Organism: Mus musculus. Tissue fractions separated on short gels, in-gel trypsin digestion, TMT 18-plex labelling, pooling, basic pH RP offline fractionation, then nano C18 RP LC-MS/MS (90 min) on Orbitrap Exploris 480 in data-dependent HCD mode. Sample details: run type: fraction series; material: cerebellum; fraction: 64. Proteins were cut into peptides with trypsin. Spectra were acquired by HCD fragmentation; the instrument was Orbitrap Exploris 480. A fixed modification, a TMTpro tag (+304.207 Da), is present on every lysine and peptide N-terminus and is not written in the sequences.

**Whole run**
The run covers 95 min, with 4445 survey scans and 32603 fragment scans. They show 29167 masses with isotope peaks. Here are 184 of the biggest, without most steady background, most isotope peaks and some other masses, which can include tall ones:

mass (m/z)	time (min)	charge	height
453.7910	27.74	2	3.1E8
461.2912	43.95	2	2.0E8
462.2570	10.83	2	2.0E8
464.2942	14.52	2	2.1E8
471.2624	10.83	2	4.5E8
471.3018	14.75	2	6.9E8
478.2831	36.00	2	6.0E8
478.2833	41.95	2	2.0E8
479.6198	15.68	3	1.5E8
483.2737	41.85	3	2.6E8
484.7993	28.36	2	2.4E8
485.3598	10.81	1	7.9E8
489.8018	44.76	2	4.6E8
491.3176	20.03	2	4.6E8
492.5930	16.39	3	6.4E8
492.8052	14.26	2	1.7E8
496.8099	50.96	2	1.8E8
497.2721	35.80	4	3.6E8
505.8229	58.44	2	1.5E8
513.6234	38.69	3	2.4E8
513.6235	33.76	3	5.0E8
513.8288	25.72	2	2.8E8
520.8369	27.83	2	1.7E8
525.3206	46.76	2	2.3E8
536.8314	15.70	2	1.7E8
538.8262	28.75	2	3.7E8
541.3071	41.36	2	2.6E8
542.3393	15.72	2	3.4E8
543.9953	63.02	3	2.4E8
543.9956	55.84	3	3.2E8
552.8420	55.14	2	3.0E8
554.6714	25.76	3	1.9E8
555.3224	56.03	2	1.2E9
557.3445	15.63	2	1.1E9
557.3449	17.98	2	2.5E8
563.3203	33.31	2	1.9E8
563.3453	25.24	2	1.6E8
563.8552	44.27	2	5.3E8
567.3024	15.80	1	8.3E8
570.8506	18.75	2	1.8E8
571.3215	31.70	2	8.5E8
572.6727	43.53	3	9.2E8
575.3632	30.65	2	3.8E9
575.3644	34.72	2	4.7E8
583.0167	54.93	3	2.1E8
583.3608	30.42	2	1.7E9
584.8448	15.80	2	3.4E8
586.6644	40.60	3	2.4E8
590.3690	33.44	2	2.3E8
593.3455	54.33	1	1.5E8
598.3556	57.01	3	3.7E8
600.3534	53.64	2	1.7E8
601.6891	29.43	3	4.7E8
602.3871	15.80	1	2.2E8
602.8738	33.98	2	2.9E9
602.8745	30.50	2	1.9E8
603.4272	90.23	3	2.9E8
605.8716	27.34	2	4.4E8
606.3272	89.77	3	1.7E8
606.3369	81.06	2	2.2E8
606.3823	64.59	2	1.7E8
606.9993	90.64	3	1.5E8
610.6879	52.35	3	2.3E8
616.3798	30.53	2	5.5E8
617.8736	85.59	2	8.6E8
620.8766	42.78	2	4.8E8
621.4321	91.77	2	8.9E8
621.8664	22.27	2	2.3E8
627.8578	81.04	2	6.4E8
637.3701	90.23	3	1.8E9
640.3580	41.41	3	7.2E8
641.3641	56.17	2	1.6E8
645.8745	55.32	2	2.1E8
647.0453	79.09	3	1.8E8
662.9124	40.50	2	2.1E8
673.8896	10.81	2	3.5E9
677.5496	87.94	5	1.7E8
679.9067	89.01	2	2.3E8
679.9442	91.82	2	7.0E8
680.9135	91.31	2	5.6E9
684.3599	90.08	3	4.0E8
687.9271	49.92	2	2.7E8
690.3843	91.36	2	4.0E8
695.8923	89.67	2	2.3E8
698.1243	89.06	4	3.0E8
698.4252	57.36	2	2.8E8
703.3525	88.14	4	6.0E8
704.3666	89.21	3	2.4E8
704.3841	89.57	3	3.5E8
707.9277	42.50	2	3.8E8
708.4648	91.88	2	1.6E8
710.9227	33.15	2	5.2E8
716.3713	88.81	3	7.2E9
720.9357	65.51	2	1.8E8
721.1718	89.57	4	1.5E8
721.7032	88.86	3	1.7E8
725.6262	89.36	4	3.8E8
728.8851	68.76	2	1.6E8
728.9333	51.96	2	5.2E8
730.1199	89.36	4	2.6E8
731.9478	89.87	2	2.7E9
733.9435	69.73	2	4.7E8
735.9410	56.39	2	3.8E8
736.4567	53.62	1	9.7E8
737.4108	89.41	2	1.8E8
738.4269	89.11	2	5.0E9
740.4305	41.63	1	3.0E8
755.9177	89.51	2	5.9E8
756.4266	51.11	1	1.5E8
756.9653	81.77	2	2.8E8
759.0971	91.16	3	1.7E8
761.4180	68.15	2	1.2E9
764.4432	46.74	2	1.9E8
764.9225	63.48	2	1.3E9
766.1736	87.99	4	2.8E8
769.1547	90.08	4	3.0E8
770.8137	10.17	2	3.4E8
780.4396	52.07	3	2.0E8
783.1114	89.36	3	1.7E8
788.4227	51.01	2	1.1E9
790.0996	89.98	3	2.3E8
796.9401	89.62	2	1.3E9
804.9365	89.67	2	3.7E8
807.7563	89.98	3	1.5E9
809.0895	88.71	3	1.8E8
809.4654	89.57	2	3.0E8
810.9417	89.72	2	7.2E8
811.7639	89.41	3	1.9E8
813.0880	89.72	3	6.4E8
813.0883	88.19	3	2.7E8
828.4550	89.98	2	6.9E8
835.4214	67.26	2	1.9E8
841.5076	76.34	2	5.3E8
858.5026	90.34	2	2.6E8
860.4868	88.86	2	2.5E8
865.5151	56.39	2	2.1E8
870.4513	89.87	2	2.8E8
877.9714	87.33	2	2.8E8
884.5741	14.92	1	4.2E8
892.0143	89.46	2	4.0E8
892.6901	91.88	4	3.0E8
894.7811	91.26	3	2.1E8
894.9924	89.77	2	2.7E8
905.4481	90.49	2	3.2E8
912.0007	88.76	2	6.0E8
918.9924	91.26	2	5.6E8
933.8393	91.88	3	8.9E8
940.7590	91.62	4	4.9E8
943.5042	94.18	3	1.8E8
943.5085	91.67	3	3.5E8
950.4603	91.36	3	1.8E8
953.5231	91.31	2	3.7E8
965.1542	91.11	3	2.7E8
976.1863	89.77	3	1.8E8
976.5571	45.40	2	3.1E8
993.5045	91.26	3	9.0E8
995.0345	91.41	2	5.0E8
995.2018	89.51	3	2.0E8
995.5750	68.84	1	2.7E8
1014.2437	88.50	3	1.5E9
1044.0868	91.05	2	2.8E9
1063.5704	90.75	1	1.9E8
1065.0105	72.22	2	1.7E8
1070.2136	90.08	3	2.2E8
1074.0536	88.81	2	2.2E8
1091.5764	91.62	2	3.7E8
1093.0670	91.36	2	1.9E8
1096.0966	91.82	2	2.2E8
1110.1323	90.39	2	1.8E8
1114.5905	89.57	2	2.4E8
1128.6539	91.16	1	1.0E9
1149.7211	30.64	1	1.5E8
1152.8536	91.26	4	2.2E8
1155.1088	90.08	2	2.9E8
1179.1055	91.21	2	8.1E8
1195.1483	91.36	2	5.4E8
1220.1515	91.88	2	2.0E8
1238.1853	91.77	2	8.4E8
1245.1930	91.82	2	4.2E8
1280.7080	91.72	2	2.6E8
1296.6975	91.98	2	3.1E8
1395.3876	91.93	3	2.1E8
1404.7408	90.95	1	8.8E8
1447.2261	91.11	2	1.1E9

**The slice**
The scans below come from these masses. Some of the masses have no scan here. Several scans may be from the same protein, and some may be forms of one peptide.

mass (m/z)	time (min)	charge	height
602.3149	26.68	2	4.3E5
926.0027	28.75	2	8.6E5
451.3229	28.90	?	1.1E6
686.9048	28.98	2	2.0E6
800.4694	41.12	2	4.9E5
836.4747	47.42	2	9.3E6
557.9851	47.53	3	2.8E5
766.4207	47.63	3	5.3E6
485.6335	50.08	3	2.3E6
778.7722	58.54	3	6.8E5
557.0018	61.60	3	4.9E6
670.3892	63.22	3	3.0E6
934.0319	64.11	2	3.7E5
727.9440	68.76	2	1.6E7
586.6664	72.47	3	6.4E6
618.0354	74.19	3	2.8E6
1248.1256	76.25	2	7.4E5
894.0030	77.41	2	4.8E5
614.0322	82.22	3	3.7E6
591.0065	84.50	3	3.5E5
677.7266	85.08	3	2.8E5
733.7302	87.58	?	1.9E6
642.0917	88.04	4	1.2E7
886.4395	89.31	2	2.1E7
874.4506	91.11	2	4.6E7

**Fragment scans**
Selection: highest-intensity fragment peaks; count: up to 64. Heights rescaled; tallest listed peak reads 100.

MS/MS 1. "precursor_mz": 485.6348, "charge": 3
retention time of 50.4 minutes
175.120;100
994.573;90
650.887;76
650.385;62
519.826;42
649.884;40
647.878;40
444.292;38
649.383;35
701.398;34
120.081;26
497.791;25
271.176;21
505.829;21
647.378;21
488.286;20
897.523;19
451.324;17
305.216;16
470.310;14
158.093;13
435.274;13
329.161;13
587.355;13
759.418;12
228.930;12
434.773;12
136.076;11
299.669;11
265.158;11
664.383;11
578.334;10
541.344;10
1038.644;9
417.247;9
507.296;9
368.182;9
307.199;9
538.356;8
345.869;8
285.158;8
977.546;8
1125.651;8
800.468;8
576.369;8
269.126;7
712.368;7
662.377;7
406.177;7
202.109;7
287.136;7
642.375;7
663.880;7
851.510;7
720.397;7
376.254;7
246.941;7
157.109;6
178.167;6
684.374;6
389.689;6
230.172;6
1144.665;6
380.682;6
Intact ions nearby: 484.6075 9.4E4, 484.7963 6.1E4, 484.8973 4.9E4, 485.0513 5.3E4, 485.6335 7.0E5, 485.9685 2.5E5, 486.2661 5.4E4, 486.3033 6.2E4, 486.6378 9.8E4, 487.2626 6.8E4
Marked peaks: 157.11 [y1-H2O], 158.09 [y1-NH3], 175.12 [y1], 271.18 [b2-NH3^2], 285.16 [internal-NVA], 287.14 [y2-NH3], 305.22 [cleaved tag], 417.25 [y3], 434.77 [b5^2], 488.29 [y4], 497.79 [y9^2], 507.30 [internal-PPVNV], 519.83 [b7^2], 541.34 [b2-NH3], 576.37 [b8^2], 578.33 [internal-PPVNVA], 587.36 [y5], 684.37 [y6-NH3], 701.40 [y6], 800.47 [y7], 851.51 [b5-NH3], 897.52 [y8], 977.55 [y9-NH3], 994.57 [y9], 1038.64 [b7]
ID: RPPVNVAIER (secure, 99%)

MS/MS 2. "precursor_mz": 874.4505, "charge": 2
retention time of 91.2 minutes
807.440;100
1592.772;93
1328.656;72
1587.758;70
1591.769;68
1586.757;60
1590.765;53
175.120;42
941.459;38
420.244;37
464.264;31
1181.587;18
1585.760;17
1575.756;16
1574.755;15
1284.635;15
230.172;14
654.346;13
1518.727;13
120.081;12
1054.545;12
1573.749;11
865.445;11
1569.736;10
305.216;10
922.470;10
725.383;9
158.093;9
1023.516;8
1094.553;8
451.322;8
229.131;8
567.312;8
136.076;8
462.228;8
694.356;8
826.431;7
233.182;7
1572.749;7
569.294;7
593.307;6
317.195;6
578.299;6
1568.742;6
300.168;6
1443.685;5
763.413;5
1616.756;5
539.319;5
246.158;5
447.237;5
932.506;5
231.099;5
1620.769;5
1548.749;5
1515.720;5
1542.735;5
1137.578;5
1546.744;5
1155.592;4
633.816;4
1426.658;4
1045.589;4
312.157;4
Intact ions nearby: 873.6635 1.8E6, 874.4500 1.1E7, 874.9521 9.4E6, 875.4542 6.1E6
Marked peaks: 120.08 [imm. F], 158.09 [y1-NH3], 175.12 [y1], 229.13 [y2-NH3], 231.10 [internal-TE], 246.16 [y2], 300.17 [y3-NH3], 305.22 [cleaved tag], 317.20 [y3], 420.24 [b1], 447.24 [y4-NH3], 464.26 [y4], 539.32 [a2], 567.31 [b2], 593.31 [y5], 654.35 [b3], 694.36 [y6], 725.38 [b4], 807.44 [y7], 826.43 [b5], 865.45 [p-H2O^2], 922.47 [y8], 941.46 [b6], 1023.52 [y9], 1054.55 [b7], 1094.55 [y10], 1137.58 [b8-H2O], 1155.59 [b8], 1181.59 [y11], 1284.64 [b9], 1328.66 [y12]
ID: DFSATDLTEFAAR (secure, 99%)

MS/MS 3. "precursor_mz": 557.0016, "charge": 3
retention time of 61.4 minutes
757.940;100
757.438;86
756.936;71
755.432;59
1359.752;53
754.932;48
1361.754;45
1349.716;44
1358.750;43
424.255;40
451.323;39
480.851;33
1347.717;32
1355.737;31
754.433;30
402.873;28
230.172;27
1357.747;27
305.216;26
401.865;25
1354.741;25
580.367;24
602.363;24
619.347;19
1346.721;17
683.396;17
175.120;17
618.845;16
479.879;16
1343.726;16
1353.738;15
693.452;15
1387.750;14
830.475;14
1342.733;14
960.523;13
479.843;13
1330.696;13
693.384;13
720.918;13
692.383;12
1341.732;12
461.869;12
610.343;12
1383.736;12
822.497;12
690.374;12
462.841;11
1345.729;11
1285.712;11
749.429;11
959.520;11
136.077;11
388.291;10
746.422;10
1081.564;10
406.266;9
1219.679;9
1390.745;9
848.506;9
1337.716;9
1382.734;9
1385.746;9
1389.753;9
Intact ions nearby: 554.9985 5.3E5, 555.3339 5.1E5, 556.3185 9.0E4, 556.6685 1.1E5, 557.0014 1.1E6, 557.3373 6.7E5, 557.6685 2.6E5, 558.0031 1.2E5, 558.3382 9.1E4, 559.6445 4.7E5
Marked peaks: 305.22 [cleaved tag], 406.27 [b1], 424.26 [b5^2], 451.32 [y1], 580.37 [y2], 602.36 [b3-NH3], 693.45 [y3], 822.50 [y4], 830.48 [b5-NH3], 959.52 [b6-NH3], 960.52 [b6-NH3 iso1]
ID: TGRLDELEK (probable, 90%)

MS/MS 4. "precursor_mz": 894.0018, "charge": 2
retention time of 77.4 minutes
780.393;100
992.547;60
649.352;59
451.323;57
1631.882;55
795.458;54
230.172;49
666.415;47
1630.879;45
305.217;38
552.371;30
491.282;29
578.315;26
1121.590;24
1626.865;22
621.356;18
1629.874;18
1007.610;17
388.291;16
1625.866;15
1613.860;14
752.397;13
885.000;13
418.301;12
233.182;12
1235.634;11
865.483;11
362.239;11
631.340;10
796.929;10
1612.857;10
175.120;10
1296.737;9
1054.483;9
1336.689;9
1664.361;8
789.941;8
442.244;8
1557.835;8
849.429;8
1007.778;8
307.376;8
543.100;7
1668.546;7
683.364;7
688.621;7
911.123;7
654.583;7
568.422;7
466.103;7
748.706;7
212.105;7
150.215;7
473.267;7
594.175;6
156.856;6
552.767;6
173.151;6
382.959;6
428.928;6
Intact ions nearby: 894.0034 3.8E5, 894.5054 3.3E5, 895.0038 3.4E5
Marked peaks: 305.22 [cleaved tag], 362.24 [b1], 451.32 [y1], 473.27 [b2-H2O], 491.28 [b2], 552.37 [y2], 578.32 [b3], 621.36 [a4], 631.34 [b4-H2O], 649.35 [b4], 666.42 [y3], 752.40 [a5], 780.39 [b5], 795.46 [y4], 885.00 [p-H2O^2], 992.55 [b7], 1007.61 [y6], 1121.59 [b8], 1235.63 [b9], 1336.69 [b10]
ID: GESAMLVENTK (secure, 99%)

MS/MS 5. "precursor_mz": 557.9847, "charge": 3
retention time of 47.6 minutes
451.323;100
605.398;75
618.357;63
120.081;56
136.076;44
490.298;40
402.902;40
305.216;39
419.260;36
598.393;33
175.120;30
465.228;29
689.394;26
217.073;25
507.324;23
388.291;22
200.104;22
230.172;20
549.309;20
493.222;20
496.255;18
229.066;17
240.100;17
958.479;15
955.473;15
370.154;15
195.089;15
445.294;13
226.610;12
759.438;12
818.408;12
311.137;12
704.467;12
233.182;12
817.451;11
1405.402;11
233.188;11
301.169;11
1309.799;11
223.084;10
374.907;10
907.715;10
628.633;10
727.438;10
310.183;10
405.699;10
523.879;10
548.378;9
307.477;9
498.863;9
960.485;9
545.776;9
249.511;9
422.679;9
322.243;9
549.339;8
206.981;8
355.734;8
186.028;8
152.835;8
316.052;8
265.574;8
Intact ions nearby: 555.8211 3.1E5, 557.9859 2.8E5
Marked peaks: 120.08 [imm. F], 305.22 [cleaved tag], 419.26 [b1], 451.32 [y1], 490.30 [b2], 598.39 [y2], 618.36 [b3], 689.39 [b4], 727.44 [y3], 817.45 [b5]
ID: NAQAQQEFK (secure, 99%)

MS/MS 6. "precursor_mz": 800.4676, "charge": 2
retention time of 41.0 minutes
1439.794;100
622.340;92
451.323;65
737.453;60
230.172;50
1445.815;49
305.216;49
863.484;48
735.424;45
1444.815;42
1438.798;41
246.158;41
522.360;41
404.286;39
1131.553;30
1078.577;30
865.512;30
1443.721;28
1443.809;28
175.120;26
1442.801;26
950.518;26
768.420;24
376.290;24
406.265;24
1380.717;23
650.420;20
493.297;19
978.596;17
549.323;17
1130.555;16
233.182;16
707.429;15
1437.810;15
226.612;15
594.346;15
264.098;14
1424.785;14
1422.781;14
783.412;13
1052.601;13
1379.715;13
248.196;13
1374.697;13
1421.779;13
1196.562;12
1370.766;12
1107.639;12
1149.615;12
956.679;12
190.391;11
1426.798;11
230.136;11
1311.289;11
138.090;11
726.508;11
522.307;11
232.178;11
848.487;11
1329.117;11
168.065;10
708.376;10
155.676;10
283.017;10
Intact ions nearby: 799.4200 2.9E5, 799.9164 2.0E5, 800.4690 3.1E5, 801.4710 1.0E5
Marked peaks: 305.22 [cleaved tag], 406.27 [b1], 451.32 [y1], 493.30 [b2], 522.36 [y2], 594.35 [a3], 622.34 [b3], 650.42 [y3], 707.43 [a4], 735.42 [b4], 737.45 [y4], 848.49 [y5-NH3], 863.48 [b5], 865.51 [y5], 950.52 [b6], 978.60 [y6], 1078.58 [b7], 1107.64 [y7], 1149.62 [b8]
ID: TSEIQSQAK (secure, 99%)

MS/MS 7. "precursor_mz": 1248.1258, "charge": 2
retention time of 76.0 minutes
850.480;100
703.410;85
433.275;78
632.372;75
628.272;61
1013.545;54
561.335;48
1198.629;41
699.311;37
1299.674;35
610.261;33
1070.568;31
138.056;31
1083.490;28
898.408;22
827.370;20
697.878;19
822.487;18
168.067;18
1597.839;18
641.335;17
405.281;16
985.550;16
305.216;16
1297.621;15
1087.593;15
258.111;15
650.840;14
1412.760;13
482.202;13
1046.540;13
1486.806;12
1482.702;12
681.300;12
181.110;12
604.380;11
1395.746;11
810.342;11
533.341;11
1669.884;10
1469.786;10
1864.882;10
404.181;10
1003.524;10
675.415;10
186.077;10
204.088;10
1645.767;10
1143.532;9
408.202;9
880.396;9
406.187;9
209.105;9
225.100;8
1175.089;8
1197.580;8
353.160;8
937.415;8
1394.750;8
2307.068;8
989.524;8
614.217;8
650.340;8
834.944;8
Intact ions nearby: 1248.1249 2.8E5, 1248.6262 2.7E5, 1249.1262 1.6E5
Marked peaks: 181.11 [internal-AH-CO], 209.11 [internal-AH], 225.10 [internal-HS], 258.11 [y2-H2O], 305.22 [cleaved tag], 353.16 [internal-HSQ], 404.18 [y3], 405.28 [a1], 408.20 [internal-AQAH], 433.28 [b1], 482.20 [internal-HSQE], 533.34 [a2], 561.34 [b2], 604.38 [a3], 610.26 [y5-H2O], 628.27 [y5], 632.37 [b3], 675.42 [a4], 681.30 [y6-H2O], 699.31 [y6], 703.41 [b4], 810.34 [y7-NH3], 822.49 [a5], 827.37 [y7], 850.48 [b5], 880.40 [y8-H2O], 898.41 [y8], 985.55 [a6], 1013.55 [b6], 1046.54 [b17^2], 1070.57 [b7], 1083.49 [y10], 1175.09 [b19^2], 1198.63 [b8], 1297.62 [y12], 1299.67 [b9], 1394.75 [b10-H2O], 1395.75 [b10-H2O iso1], 1412.76 [b10], 1469.79 [b11], 1482.70 [y14], 1597.84 [b12], 1645.77 [y15]
ID: QQAAFYGQTLGQAQAHSQEQ (secure, 99%)

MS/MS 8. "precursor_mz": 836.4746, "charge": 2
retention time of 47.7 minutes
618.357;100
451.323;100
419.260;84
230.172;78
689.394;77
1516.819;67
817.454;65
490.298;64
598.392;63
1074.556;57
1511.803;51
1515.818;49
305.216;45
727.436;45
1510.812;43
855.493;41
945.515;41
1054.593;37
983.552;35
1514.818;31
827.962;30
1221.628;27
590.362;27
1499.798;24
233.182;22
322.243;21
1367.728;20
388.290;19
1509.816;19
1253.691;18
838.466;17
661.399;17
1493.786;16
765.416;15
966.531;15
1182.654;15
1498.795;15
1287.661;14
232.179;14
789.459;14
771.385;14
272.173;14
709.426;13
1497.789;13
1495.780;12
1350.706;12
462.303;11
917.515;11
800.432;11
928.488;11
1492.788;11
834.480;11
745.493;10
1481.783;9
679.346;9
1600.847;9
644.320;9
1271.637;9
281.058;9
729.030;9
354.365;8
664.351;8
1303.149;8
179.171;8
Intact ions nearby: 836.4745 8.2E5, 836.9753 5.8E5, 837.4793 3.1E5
Same neutral mass as scan 5, at another charge and at about the same time. The peaks in common include that scan's b1, b2, b3, b4, b5, y1, y2 and y3.
Marked peaks: 305.22 [cleaved tag], 419.26 [b1], 451.32 [y1], 462.30 [a2], 490.30 [b2], 590.36 [a3], 598.39 [y2], 618.36 [b3], 661.40 [a4], 689.39 [b4], 709.43 [y3-H2O], 727.44 [y3], 789.46 [a5], 800.43 [b5-NH3], 817.45 [b5], 827.96 [p-NH3^2], 838.47 [y4-NH3], 855.49 [y4], 917.52 [a6], 928.49 [b6-NH3], 945.52 [b6], 966.53 [y5-NH3], 983.55 [y5], 1054.59 [y6], 1074.56 [b7], 1182.65 [y7], 1221.63 [b8], 1253.69 [y8]
ID: NAQAQQEFK (secure, 99%)

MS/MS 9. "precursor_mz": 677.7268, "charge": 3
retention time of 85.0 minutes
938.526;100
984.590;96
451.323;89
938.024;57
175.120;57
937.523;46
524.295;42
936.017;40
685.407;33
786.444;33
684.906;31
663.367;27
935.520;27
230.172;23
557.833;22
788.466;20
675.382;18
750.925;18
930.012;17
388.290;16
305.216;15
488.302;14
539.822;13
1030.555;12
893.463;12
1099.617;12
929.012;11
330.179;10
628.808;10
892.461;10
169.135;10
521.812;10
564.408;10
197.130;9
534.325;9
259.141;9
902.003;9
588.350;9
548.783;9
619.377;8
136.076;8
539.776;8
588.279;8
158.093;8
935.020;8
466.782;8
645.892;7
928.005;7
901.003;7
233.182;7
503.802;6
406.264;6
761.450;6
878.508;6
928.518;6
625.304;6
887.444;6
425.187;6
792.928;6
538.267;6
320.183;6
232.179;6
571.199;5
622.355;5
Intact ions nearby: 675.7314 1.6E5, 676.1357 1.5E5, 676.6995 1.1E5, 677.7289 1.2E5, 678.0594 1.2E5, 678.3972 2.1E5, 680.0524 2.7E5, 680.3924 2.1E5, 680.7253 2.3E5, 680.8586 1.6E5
Marked peaks: 158.09 [y1-NH3], 175.12 [y1], 259.14 [y2-NH3], 305.22 [cleaved tag], 330.18 [y3-NH3], 406.26 [b1], 466.78 [b5^2], 524.30 [b6^2], 534.33 [b2], 588.35 [y6], 622.36 [b8^2], 663.37 [b3], 675.38 [y7], 684.91 [y13^2], 685.41 [y13^2 iso1], 750.93 [b11^2], 786.44 [b12^2], 788.47 [y8], 878.51 [b14^2], 984.59 [y10], 1030.56 [b6-NH3], 1099.62 [y11]
ID: TQELRDPVLSGAIATR (secure, 99%)

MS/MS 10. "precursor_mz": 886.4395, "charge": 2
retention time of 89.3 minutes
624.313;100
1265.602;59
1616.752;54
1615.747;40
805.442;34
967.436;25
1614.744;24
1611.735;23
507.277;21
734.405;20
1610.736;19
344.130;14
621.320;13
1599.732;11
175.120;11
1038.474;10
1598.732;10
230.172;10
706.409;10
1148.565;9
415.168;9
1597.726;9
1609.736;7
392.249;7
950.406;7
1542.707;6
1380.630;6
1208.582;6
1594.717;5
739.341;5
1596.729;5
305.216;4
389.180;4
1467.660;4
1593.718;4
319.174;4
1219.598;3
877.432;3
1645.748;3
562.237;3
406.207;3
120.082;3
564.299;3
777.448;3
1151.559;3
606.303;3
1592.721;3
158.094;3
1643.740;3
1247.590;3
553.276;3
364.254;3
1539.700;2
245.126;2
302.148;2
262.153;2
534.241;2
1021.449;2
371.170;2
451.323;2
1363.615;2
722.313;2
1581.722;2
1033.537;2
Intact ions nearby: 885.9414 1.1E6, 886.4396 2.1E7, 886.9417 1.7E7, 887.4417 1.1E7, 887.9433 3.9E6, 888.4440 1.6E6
Marked peaks: 120.08 [imm. F], 158.09 [y1-NH3], 175.12 [y1], 245.13 [y2-NH3], 262.15 [y2], 302.15 [y3-NH3], 305.22 [cleaved tag], 319.17 [y3], 344.13 [internal-PMD], 364.25 [a1], 389.18 [y4-NH3], 392.25 [b1], 406.21 [y4], 415.17 [internal-APMD], 507.28 [b2], 553.28 [y5], 562.24 [internal-PMDAF], 564.30 [b3], 606.30 [y6-H2O], 621.32 [b4], 624.31 [y6], 706.41 [a5], 722.31 [y7-NH3], 734.41 [b5], 739.34 [y7], 777.45 [a6], 805.44 [b6], 877.43 [p-H2O^2], 950.41 [y9-NH3], 967.44 [y9], 1021.45 [y10-NH3], 1033.54 [b8], 1038.47 [y10], 1148.57 [b9], 1151.56 [y11], 1208.58 [y12], 1219.60 [b10], 1247.59 [y13-H2O], 1265.60 [y13], 1380.63 [y14]
ID: SDGGLAPMDAFSGSR (secure, 99%)

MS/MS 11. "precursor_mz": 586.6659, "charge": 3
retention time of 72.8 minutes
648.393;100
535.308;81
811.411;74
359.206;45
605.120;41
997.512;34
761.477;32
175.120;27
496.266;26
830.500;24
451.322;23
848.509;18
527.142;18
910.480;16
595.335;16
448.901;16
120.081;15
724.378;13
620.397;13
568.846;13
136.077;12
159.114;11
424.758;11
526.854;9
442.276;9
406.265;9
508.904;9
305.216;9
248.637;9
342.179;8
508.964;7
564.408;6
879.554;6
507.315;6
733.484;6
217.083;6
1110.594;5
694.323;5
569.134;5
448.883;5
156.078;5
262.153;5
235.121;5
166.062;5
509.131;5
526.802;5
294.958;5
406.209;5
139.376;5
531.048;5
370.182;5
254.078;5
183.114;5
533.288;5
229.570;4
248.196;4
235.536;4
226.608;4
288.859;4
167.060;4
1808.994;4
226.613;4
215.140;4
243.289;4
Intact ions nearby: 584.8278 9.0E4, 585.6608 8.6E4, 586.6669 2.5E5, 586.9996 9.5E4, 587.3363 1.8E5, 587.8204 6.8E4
Marked peaks: 175.12 [y1], 217.08 [internal-SE], 235.12 [internal-HP], 248.64 [y4^2], 262.15 [y2], 305.22 [cleaved tag], 342.18 [y3-NH3], 359.21 [y3], 406.21 [y7^2], 406.27 [b1], 496.27 [y4], 507.32 [a2], 535.31 [b2], 595.34 [y5], 620.40 [a3], 648.39 [b3], 724.38 [y6], 733.48 [a4], 761.48 [b4], 811.41 [y7], 830.50 [b5-H2O], 848.51 [b5], 910.48 [y8], 997.51 [y9], 1110.59 [y10]
ID: TELISVSEVHPSR (secure, 99%)

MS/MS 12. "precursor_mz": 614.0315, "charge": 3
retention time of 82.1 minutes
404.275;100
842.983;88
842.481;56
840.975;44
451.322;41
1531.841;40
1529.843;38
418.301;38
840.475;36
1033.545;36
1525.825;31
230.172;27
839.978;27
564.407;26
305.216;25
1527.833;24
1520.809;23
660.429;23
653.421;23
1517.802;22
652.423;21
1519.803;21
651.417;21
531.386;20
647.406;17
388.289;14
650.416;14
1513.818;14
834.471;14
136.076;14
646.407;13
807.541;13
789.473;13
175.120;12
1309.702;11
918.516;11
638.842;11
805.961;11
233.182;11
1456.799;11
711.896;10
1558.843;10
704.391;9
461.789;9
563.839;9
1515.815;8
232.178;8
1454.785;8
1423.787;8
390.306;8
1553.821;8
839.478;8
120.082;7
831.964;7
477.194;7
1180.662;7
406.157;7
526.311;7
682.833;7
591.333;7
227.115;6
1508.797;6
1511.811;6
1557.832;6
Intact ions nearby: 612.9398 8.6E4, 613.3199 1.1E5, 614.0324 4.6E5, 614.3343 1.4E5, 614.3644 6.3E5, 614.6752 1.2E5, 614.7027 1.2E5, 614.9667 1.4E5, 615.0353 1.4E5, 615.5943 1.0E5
Marked peaks: 305.22 [cleaved tag], 390.31 [a1], 404.28 [y4^2], 418.30 [b1], 451.32 [y1], 461.79 [y5^2], 526.31 [y6^2], 531.39 [b2], 564.41 [y2], 638.84 [b8^2], 660.43 [b3], 711.90 [y9^2], 789.47 [b4], 807.54 [y4], 918.52 [b5], 1033.55 [b6], 1180.66 [y7], 1309.70 [y8]
ID: LLEEEDSRLK (secure, 99%)

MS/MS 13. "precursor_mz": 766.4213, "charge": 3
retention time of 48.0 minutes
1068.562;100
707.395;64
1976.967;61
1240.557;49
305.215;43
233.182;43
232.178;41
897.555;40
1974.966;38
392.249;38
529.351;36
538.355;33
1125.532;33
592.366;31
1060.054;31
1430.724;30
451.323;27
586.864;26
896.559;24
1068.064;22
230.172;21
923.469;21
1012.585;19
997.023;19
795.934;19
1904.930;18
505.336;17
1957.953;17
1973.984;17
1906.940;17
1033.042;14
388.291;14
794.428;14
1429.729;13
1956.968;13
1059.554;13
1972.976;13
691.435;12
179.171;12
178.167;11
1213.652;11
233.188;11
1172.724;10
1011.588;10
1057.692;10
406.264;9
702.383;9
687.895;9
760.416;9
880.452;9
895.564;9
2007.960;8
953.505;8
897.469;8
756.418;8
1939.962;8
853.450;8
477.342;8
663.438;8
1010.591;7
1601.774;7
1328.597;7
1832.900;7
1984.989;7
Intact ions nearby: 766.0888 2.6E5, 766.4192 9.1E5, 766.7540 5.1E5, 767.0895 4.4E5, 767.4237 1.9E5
Marked peaks: 305.22 [cleaved tag], 392.25 [b1], 451.32 [y1], 477.34 [a2], 505.34 [b2], 529.35 [y4^2], 538.36 [y2], 586.86 [y5^2], 592.37 [b3], 687.90 [y7^2], 707.40 [b4], 760.42 [p-H2O^3], 794.43 [b5], 795.93 [y9^2], 853.45 [y10^2], 880.45 [b11^2], 923.47 [b6], 953.51 [y12^2], 1057.69 [y4], 1125.53 [b8], 1172.72 [y5], 1240.56 [b9]
ID: SLSDSESDDSKSK (secure, 99%)

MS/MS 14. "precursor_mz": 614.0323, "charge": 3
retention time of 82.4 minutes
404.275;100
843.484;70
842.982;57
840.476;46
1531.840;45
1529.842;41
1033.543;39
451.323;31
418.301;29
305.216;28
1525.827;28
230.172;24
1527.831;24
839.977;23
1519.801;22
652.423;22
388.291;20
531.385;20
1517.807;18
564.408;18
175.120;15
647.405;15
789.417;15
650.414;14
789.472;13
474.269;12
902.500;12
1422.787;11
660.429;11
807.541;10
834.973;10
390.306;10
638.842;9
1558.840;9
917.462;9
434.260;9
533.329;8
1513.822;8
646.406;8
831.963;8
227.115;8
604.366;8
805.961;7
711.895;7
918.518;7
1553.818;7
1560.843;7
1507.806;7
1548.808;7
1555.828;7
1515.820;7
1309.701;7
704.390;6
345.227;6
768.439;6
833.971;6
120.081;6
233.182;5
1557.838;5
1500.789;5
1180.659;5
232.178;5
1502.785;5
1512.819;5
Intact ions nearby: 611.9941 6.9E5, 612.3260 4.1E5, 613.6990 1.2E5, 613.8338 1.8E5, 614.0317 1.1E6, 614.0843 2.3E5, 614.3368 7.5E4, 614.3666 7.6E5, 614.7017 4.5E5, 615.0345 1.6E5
The same precursor as scan 12 and at about the same time. The peaks in common include that scan's b8^2, y1, y2, y4, y4^2, y7, y8 and y9^2.
Marked peaks: 305.22 [cleaved tag], 390.31 [a1], 404.28 [y4^2], 418.30 [b1], 451.32 [y1], 531.39 [b2], 564.41 [y2], 638.84 [b8^2], 660.43 [b3], 711.90 [y9^2], 789.47 [b4], 807.54 [y4], 918.52 [b5], 1033.54 [b6], 1180.66 [y7], 1309.70 [y8], 1422.79 [y9]
ID: LLEEEDSRLK (secure, 99%)

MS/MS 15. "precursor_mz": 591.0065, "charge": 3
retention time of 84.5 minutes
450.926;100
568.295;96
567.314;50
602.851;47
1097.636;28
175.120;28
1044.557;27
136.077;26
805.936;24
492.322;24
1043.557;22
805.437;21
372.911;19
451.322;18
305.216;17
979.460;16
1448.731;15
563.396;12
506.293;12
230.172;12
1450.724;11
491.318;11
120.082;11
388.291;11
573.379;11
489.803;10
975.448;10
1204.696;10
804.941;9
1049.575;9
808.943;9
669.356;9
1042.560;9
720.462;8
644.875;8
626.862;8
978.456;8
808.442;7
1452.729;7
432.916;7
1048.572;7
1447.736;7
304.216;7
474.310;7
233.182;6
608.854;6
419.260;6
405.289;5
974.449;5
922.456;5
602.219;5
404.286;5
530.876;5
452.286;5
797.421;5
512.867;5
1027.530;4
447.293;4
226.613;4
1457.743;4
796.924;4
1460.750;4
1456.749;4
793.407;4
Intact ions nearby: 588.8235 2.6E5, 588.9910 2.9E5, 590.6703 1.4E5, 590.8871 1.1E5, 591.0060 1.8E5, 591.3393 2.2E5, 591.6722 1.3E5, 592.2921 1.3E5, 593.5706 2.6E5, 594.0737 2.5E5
Marked peaks: 120.08 [imm. F], 175.12 [y1], 304.22 [y2^2], 305.22 [cleaved tag], 452.29 [b1], 489.80 [y5^2], 567.31 [b2], 602.85 [y7^2], 793.41 [b4], 922.46 [b5], 1204.70 [y7]
ID: FDPEELEKR (secure, 98%)

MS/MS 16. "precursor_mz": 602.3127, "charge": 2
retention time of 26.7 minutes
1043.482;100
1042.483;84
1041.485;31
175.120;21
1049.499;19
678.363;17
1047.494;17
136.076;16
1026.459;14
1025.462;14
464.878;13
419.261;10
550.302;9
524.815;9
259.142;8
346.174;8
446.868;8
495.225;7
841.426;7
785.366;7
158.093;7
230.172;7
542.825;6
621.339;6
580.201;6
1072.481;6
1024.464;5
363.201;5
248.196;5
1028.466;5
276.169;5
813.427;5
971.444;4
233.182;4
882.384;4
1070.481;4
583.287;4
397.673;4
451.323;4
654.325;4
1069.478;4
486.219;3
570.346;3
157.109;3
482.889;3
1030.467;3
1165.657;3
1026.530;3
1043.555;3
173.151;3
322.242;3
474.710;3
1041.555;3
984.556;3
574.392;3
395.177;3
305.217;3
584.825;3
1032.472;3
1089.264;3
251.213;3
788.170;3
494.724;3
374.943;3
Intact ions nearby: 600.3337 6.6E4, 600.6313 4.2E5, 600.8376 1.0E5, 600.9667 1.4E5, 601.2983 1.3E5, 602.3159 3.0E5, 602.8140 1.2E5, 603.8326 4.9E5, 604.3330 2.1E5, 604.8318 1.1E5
Marked peaks: 136.08 [imm. Y], 157.11 [y1-H2O], 158.09 [y1-NH3], 175.12 [y1], 259.14 [y2-NH3], 276.17 [y2], 305.22 [cleaved tag], 346.17 [y3-NH3], 363.20 [y3], 419.26 [b1], 550.30 [b2], 583.29 [y5], 621.34 [b3], 654.33 [y6], 678.36 [b4], 785.37 [y7], 813.43 [a5], 841.43 [b5]
ID: NMAGYSTR (secure, 99%)

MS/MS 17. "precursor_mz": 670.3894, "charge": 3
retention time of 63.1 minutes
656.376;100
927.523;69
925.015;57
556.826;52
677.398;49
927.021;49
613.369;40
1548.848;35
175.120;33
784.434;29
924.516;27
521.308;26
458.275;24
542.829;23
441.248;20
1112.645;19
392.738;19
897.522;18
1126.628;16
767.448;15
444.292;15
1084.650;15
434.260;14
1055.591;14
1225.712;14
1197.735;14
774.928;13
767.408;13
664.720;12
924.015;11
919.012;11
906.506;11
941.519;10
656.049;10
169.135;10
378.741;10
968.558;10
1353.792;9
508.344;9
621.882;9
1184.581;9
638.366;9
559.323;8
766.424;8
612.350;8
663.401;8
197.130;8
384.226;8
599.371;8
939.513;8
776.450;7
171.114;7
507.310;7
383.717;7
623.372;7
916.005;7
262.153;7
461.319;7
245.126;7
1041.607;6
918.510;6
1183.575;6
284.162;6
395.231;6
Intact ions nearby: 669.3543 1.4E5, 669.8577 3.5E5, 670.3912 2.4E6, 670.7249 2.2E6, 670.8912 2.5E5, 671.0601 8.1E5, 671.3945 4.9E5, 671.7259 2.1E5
Marked peaks: 169.14 [internal-PV-CO], 171.11 [internal-VA], 175.12 [y1], 197.13 [internal-PV], 245.13 [y2-NH3], 262.15 [y2], 284.16 [internal-PVS], 383.72 [y7-H2O^2], 384.23 [b4-NH3^2], 392.74 [b4^2], 395.23 [internal-PTPV], 441.25 [y4-NH3], 458.28 [y4], 461.32 [b1], 521.31 [b7^2], 556.83 [b8^2], 559.32 [y5], 613.37 [b9^2], 638.37 [y6-H2O], 656.38 [y6], 664.72 [p-NH3^3], 677.40 [b10^2], 766.42 [y7-H2O], 767.41 [y7-NH3], 767.45 [b4-NH3], 774.93 [y15^2], 776.45 [b12^2], 784.43 [y7], 897.52 [y8], 968.56 [y9], 1041.61 [b7], 1055.59 [y10], 1084.65 [a8], 1112.65 [b8], 1126.63 [y11], 1353.79 [b10], 1548.85 [y15]
ID: RPPEVASAIQPTPVSR (secure, 99%)

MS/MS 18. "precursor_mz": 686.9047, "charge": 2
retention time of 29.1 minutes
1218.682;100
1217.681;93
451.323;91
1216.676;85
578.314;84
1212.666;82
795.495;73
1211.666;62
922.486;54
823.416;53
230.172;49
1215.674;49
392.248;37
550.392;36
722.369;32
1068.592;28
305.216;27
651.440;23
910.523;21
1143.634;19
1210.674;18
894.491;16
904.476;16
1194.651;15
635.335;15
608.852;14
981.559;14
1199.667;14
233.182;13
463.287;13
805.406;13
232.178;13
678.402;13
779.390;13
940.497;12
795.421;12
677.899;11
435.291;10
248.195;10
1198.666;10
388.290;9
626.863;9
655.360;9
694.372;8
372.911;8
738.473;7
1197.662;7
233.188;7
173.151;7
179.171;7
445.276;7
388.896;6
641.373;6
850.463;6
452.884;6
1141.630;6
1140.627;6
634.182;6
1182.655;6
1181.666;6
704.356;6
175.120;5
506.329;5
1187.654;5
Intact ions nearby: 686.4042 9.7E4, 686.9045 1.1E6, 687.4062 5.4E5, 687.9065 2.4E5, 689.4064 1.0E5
Marked peaks: 305.22 [cleaved tag], 392.25 [b1], 435.29 [a2], 445.28 [b2-H2O], 451.32 [y1], 463.29 [b2], 550.39 [y2], 578.31 [b3], 635.34 [b4], 651.44 [y3], 677.90 [p-H2O^2], 678.40 [p-H2O^2 iso1], 694.37 [a5], 704.36 [b5-H2O], 722.37 [b5], 738.47 [y4], 795.42 [a6], 795.50 [y5], 805.41 [b6-H2O], 823.42 [b6], 894.49 [a7], 904.48 [b7-H2O], 910.52 [y6], 922.49 [b7], 981.56 [y7]
ID: SADGSTVK (secure, 99%)

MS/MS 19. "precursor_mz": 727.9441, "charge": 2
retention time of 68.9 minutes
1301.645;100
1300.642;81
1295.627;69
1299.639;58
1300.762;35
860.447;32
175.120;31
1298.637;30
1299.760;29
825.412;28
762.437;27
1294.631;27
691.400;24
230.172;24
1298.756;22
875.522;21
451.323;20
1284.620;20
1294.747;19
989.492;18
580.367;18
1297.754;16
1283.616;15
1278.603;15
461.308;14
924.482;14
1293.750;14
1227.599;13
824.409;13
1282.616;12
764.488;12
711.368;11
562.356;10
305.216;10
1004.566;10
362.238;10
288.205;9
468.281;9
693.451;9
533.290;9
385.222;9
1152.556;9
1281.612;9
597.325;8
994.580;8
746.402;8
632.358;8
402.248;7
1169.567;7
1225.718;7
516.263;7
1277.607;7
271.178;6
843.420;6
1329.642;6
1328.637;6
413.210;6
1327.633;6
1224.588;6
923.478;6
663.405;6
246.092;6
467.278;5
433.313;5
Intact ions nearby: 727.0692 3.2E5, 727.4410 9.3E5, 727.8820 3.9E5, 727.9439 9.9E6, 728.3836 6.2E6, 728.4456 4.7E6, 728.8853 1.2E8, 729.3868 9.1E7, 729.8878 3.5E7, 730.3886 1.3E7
Marked peaks: 305.22 [cleaved tag], 362.24 [b1], 433.31 [a2], 451.32 [y1], 461.31 [b2], 562.36 [b3], 580.37 [y2], 663.41 [a4], 691.40 [b4], 693.45 [y3], 762.44 [b5], 764.49 [y4], 875.52 [b6], 994.58 [y6], 1004.57 [b7]
ID: GVTEAIEK (secure, 99%)
Apparently also in the isolation window: YENNVMNIR, charge 2, m/z 728.88; its peaks: 175.12 [y1], 288.21 [y2], 402.25 [y3], 533.29 [y4], 597.33 [b2], 632.36 [y5], 711.37 [b3], 746.40 [y6], 825.41 [b4], 860.45 [y7], 924.48 [b5], 989.49 [y8], 1169.57 [b7]

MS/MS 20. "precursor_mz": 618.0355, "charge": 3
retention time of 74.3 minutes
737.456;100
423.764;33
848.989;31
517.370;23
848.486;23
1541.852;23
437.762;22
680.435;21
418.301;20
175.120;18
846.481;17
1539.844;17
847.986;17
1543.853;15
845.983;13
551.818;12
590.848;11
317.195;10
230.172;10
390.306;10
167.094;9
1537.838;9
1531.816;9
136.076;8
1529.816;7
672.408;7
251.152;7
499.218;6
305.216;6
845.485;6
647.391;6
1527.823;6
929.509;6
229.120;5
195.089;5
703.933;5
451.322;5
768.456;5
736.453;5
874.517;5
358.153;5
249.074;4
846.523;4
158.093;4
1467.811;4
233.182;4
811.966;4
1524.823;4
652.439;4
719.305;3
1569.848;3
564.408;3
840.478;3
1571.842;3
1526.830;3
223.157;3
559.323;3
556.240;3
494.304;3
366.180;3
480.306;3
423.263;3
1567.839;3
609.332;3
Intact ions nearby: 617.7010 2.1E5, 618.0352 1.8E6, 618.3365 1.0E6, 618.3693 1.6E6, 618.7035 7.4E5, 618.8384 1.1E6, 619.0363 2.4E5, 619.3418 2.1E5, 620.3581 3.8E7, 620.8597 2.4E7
Marked peaks: 158.09 [y1-NH3], 175.12 [y1], 305.22 [cleaved tag], 317.20 [y3], 559.32 [y5], 590.85 [b5^2], 647.39 [b6^2], 672.41 [y6], 703.93 [b7^2], 768.46 [b8^2], 929.51 [y8]
ID: GKEQELLEAAR (probable, 90%)

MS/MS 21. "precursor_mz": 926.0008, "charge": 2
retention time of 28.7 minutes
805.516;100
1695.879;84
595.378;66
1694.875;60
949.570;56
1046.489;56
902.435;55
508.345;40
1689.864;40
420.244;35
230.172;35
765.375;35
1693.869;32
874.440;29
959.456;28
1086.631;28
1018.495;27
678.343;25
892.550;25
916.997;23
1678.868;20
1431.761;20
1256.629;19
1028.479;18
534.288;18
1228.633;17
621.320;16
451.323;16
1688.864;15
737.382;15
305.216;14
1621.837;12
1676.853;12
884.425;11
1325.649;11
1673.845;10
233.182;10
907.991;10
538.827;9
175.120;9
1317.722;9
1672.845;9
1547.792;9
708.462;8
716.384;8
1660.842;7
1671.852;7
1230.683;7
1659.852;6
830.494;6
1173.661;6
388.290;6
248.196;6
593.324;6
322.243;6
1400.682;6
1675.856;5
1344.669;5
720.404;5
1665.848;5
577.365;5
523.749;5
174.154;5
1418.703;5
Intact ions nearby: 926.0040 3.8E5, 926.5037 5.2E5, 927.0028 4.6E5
Marked peaks: 305.22 [cleaved tag], 420.24 [b1], 451.32 [y1], 508.35 [y2], 523.75 [b8^2], 534.29 [b2], 577.37 [y3-H2O], 593.32 [a3], 595.38 [y3], 621.32 [b3], 678.34 [b4], 708.46 [y4], 716.38 [y12^2], 737.38 [a5], 765.38 [b5], 805.52 [y5], 874.44 [a6], 884.43 [b6-H2O], 892.55 [y6], 902.44 [b6], 917.00 [p-H2O^2], 949.57 [y7], 959.46 [b7], 1018.50 [a8], 1028.48 [b8-H2O], 1046.49 [b8], 1086.63 [y8], 1173.66 [y9], 1228.63 [a10], 1230.68 [y10], 1256.63 [b10], 1317.72 [y11], 1325.65 [b11-H2O], 1400.68 [b12], 1431.76 [y12]
ID: DNSGSHGSPISGK (secure, 99%)

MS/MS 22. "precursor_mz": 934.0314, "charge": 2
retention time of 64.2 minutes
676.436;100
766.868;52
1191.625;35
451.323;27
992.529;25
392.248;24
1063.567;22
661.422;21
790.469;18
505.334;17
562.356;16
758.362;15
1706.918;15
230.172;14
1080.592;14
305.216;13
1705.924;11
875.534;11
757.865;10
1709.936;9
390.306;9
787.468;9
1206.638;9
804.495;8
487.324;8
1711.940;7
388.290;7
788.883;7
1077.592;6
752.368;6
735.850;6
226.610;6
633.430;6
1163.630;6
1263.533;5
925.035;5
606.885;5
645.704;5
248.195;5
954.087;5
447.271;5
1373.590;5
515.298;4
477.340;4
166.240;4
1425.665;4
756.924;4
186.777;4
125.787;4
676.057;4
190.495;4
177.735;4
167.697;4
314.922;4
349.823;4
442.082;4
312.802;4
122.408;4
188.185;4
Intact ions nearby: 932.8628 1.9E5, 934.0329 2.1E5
Marked peaks: 305.22 [cleaved tag], 392.25 [b1], 451.32 [y1], 477.34 [a2], 487.32 [b2-H2O], 505.33 [b2], 562.36 [b3], 633.43 [a4], 661.42 [b4], 676.44 [y3], 787.47 [y4-NH3], 790.47 [b5], 804.50 [y4], 875.53 [y5], 992.53 [b7], 1063.57 [b8], 1077.59 [y7], 1163.63 [a9], 1191.63 [b9], 1206.64 [y8]
ID: SLGVESDAQPQK (secure, 99%)

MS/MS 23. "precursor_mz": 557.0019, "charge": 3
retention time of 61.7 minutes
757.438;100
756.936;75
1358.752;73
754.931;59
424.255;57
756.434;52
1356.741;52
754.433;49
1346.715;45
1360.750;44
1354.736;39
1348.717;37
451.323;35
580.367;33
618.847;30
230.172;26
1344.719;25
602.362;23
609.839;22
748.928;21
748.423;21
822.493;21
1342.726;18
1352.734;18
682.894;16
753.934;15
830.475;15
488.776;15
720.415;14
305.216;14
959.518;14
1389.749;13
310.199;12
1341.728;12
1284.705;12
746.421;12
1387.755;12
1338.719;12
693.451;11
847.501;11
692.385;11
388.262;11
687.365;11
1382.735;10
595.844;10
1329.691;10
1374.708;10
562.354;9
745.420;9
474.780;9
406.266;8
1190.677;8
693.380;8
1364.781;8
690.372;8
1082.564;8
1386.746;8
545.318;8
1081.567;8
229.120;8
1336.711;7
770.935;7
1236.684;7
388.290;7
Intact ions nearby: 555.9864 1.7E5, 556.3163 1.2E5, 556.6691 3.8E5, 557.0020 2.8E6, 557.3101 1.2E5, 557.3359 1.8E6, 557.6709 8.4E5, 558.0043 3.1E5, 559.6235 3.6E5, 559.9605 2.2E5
The same precursor as scan 3 and at about the same time. Recurring here: that scan's b1, b5^2, y1, y2, y3 and y4.
Marked peaks: 305.22 [cleaved tag], 310.20 [b3^2], 406.27 [b1], 424.26 [b5^2], 451.32 [y1], 488.78 [b6^2], 545.32 [b7^2], 562.35 [y2-H2O], 580.37 [y2], 602.36 [b3-NH3], 609.84 [b8^2], 693.45 [y3], 822.49 [y4], 830.48 [b5-NH3], 847.50 [b5], 959.52 [b6-NH3]
ID: TGRLDELEK (secure, 99%)

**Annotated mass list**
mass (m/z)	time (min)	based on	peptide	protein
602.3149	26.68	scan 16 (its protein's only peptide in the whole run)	NMAGYSTR	Nostrin (rests on one peptide)
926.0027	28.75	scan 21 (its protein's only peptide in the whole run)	DNSGSHGSPISGK	Phyhipl (rests on one peptide)
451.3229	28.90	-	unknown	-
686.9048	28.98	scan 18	SADGSTVK	Il16
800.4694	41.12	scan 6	TSEIQSQAK	Apoa2
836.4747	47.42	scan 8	NAQAQQEFK	Dnajc7
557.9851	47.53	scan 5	NAQAQQEFK	Dnajc7
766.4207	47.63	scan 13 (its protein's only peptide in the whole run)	SLSDSESDDSKSK	Cbx3 (rests on one peptide)
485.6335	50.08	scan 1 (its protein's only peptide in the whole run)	RPPVNVAIER	Rpp30 (rests on one peptide)
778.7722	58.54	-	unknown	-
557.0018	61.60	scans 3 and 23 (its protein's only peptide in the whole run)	TGRLDELEK	Smad2 (rests on one peptide)
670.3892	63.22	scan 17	RPPEVASAIQPTPVSR	Il16
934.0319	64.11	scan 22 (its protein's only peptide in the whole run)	SLGVESDAQPQK	Ston1 (rests on one peptide)
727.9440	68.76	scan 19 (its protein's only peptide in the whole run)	GVTEAIEK	Clasp1 (rests on one peptide)
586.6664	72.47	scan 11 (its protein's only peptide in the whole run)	TELISVSEVHPSR	Stat1 (rests on one peptide)
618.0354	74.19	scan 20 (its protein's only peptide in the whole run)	GKEQELLEAAR	Anks1a (rests on one peptide)
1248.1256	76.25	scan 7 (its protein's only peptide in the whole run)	QQAAFYGQTLGQAQAHSQEQ	Fubp3 (rests on one peptide)
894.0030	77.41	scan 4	GESAMLVENTK	Rtn4
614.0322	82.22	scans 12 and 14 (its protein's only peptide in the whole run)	LLEEEDSRLK	Ccdc124 (rests on one peptide)
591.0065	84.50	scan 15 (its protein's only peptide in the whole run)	FDPEELEKR	N4bp2l2 (rests on one peptide)
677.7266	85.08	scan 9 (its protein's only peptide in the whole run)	TQELRDPVLSGAIATR	Chkb (rests on one peptide)
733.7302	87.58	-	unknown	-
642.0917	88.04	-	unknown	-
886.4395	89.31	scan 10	SDGGLAPMDAFSGSR	Oplah
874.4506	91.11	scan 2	DFSATDLTEFAAR	Acaa2

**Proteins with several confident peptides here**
- Scans 17 and 18: 2 peptides of Pro-interleukin-16 (Il16, O54824). These scans cover residues 770-777 and 805-820 of its 1322 residues.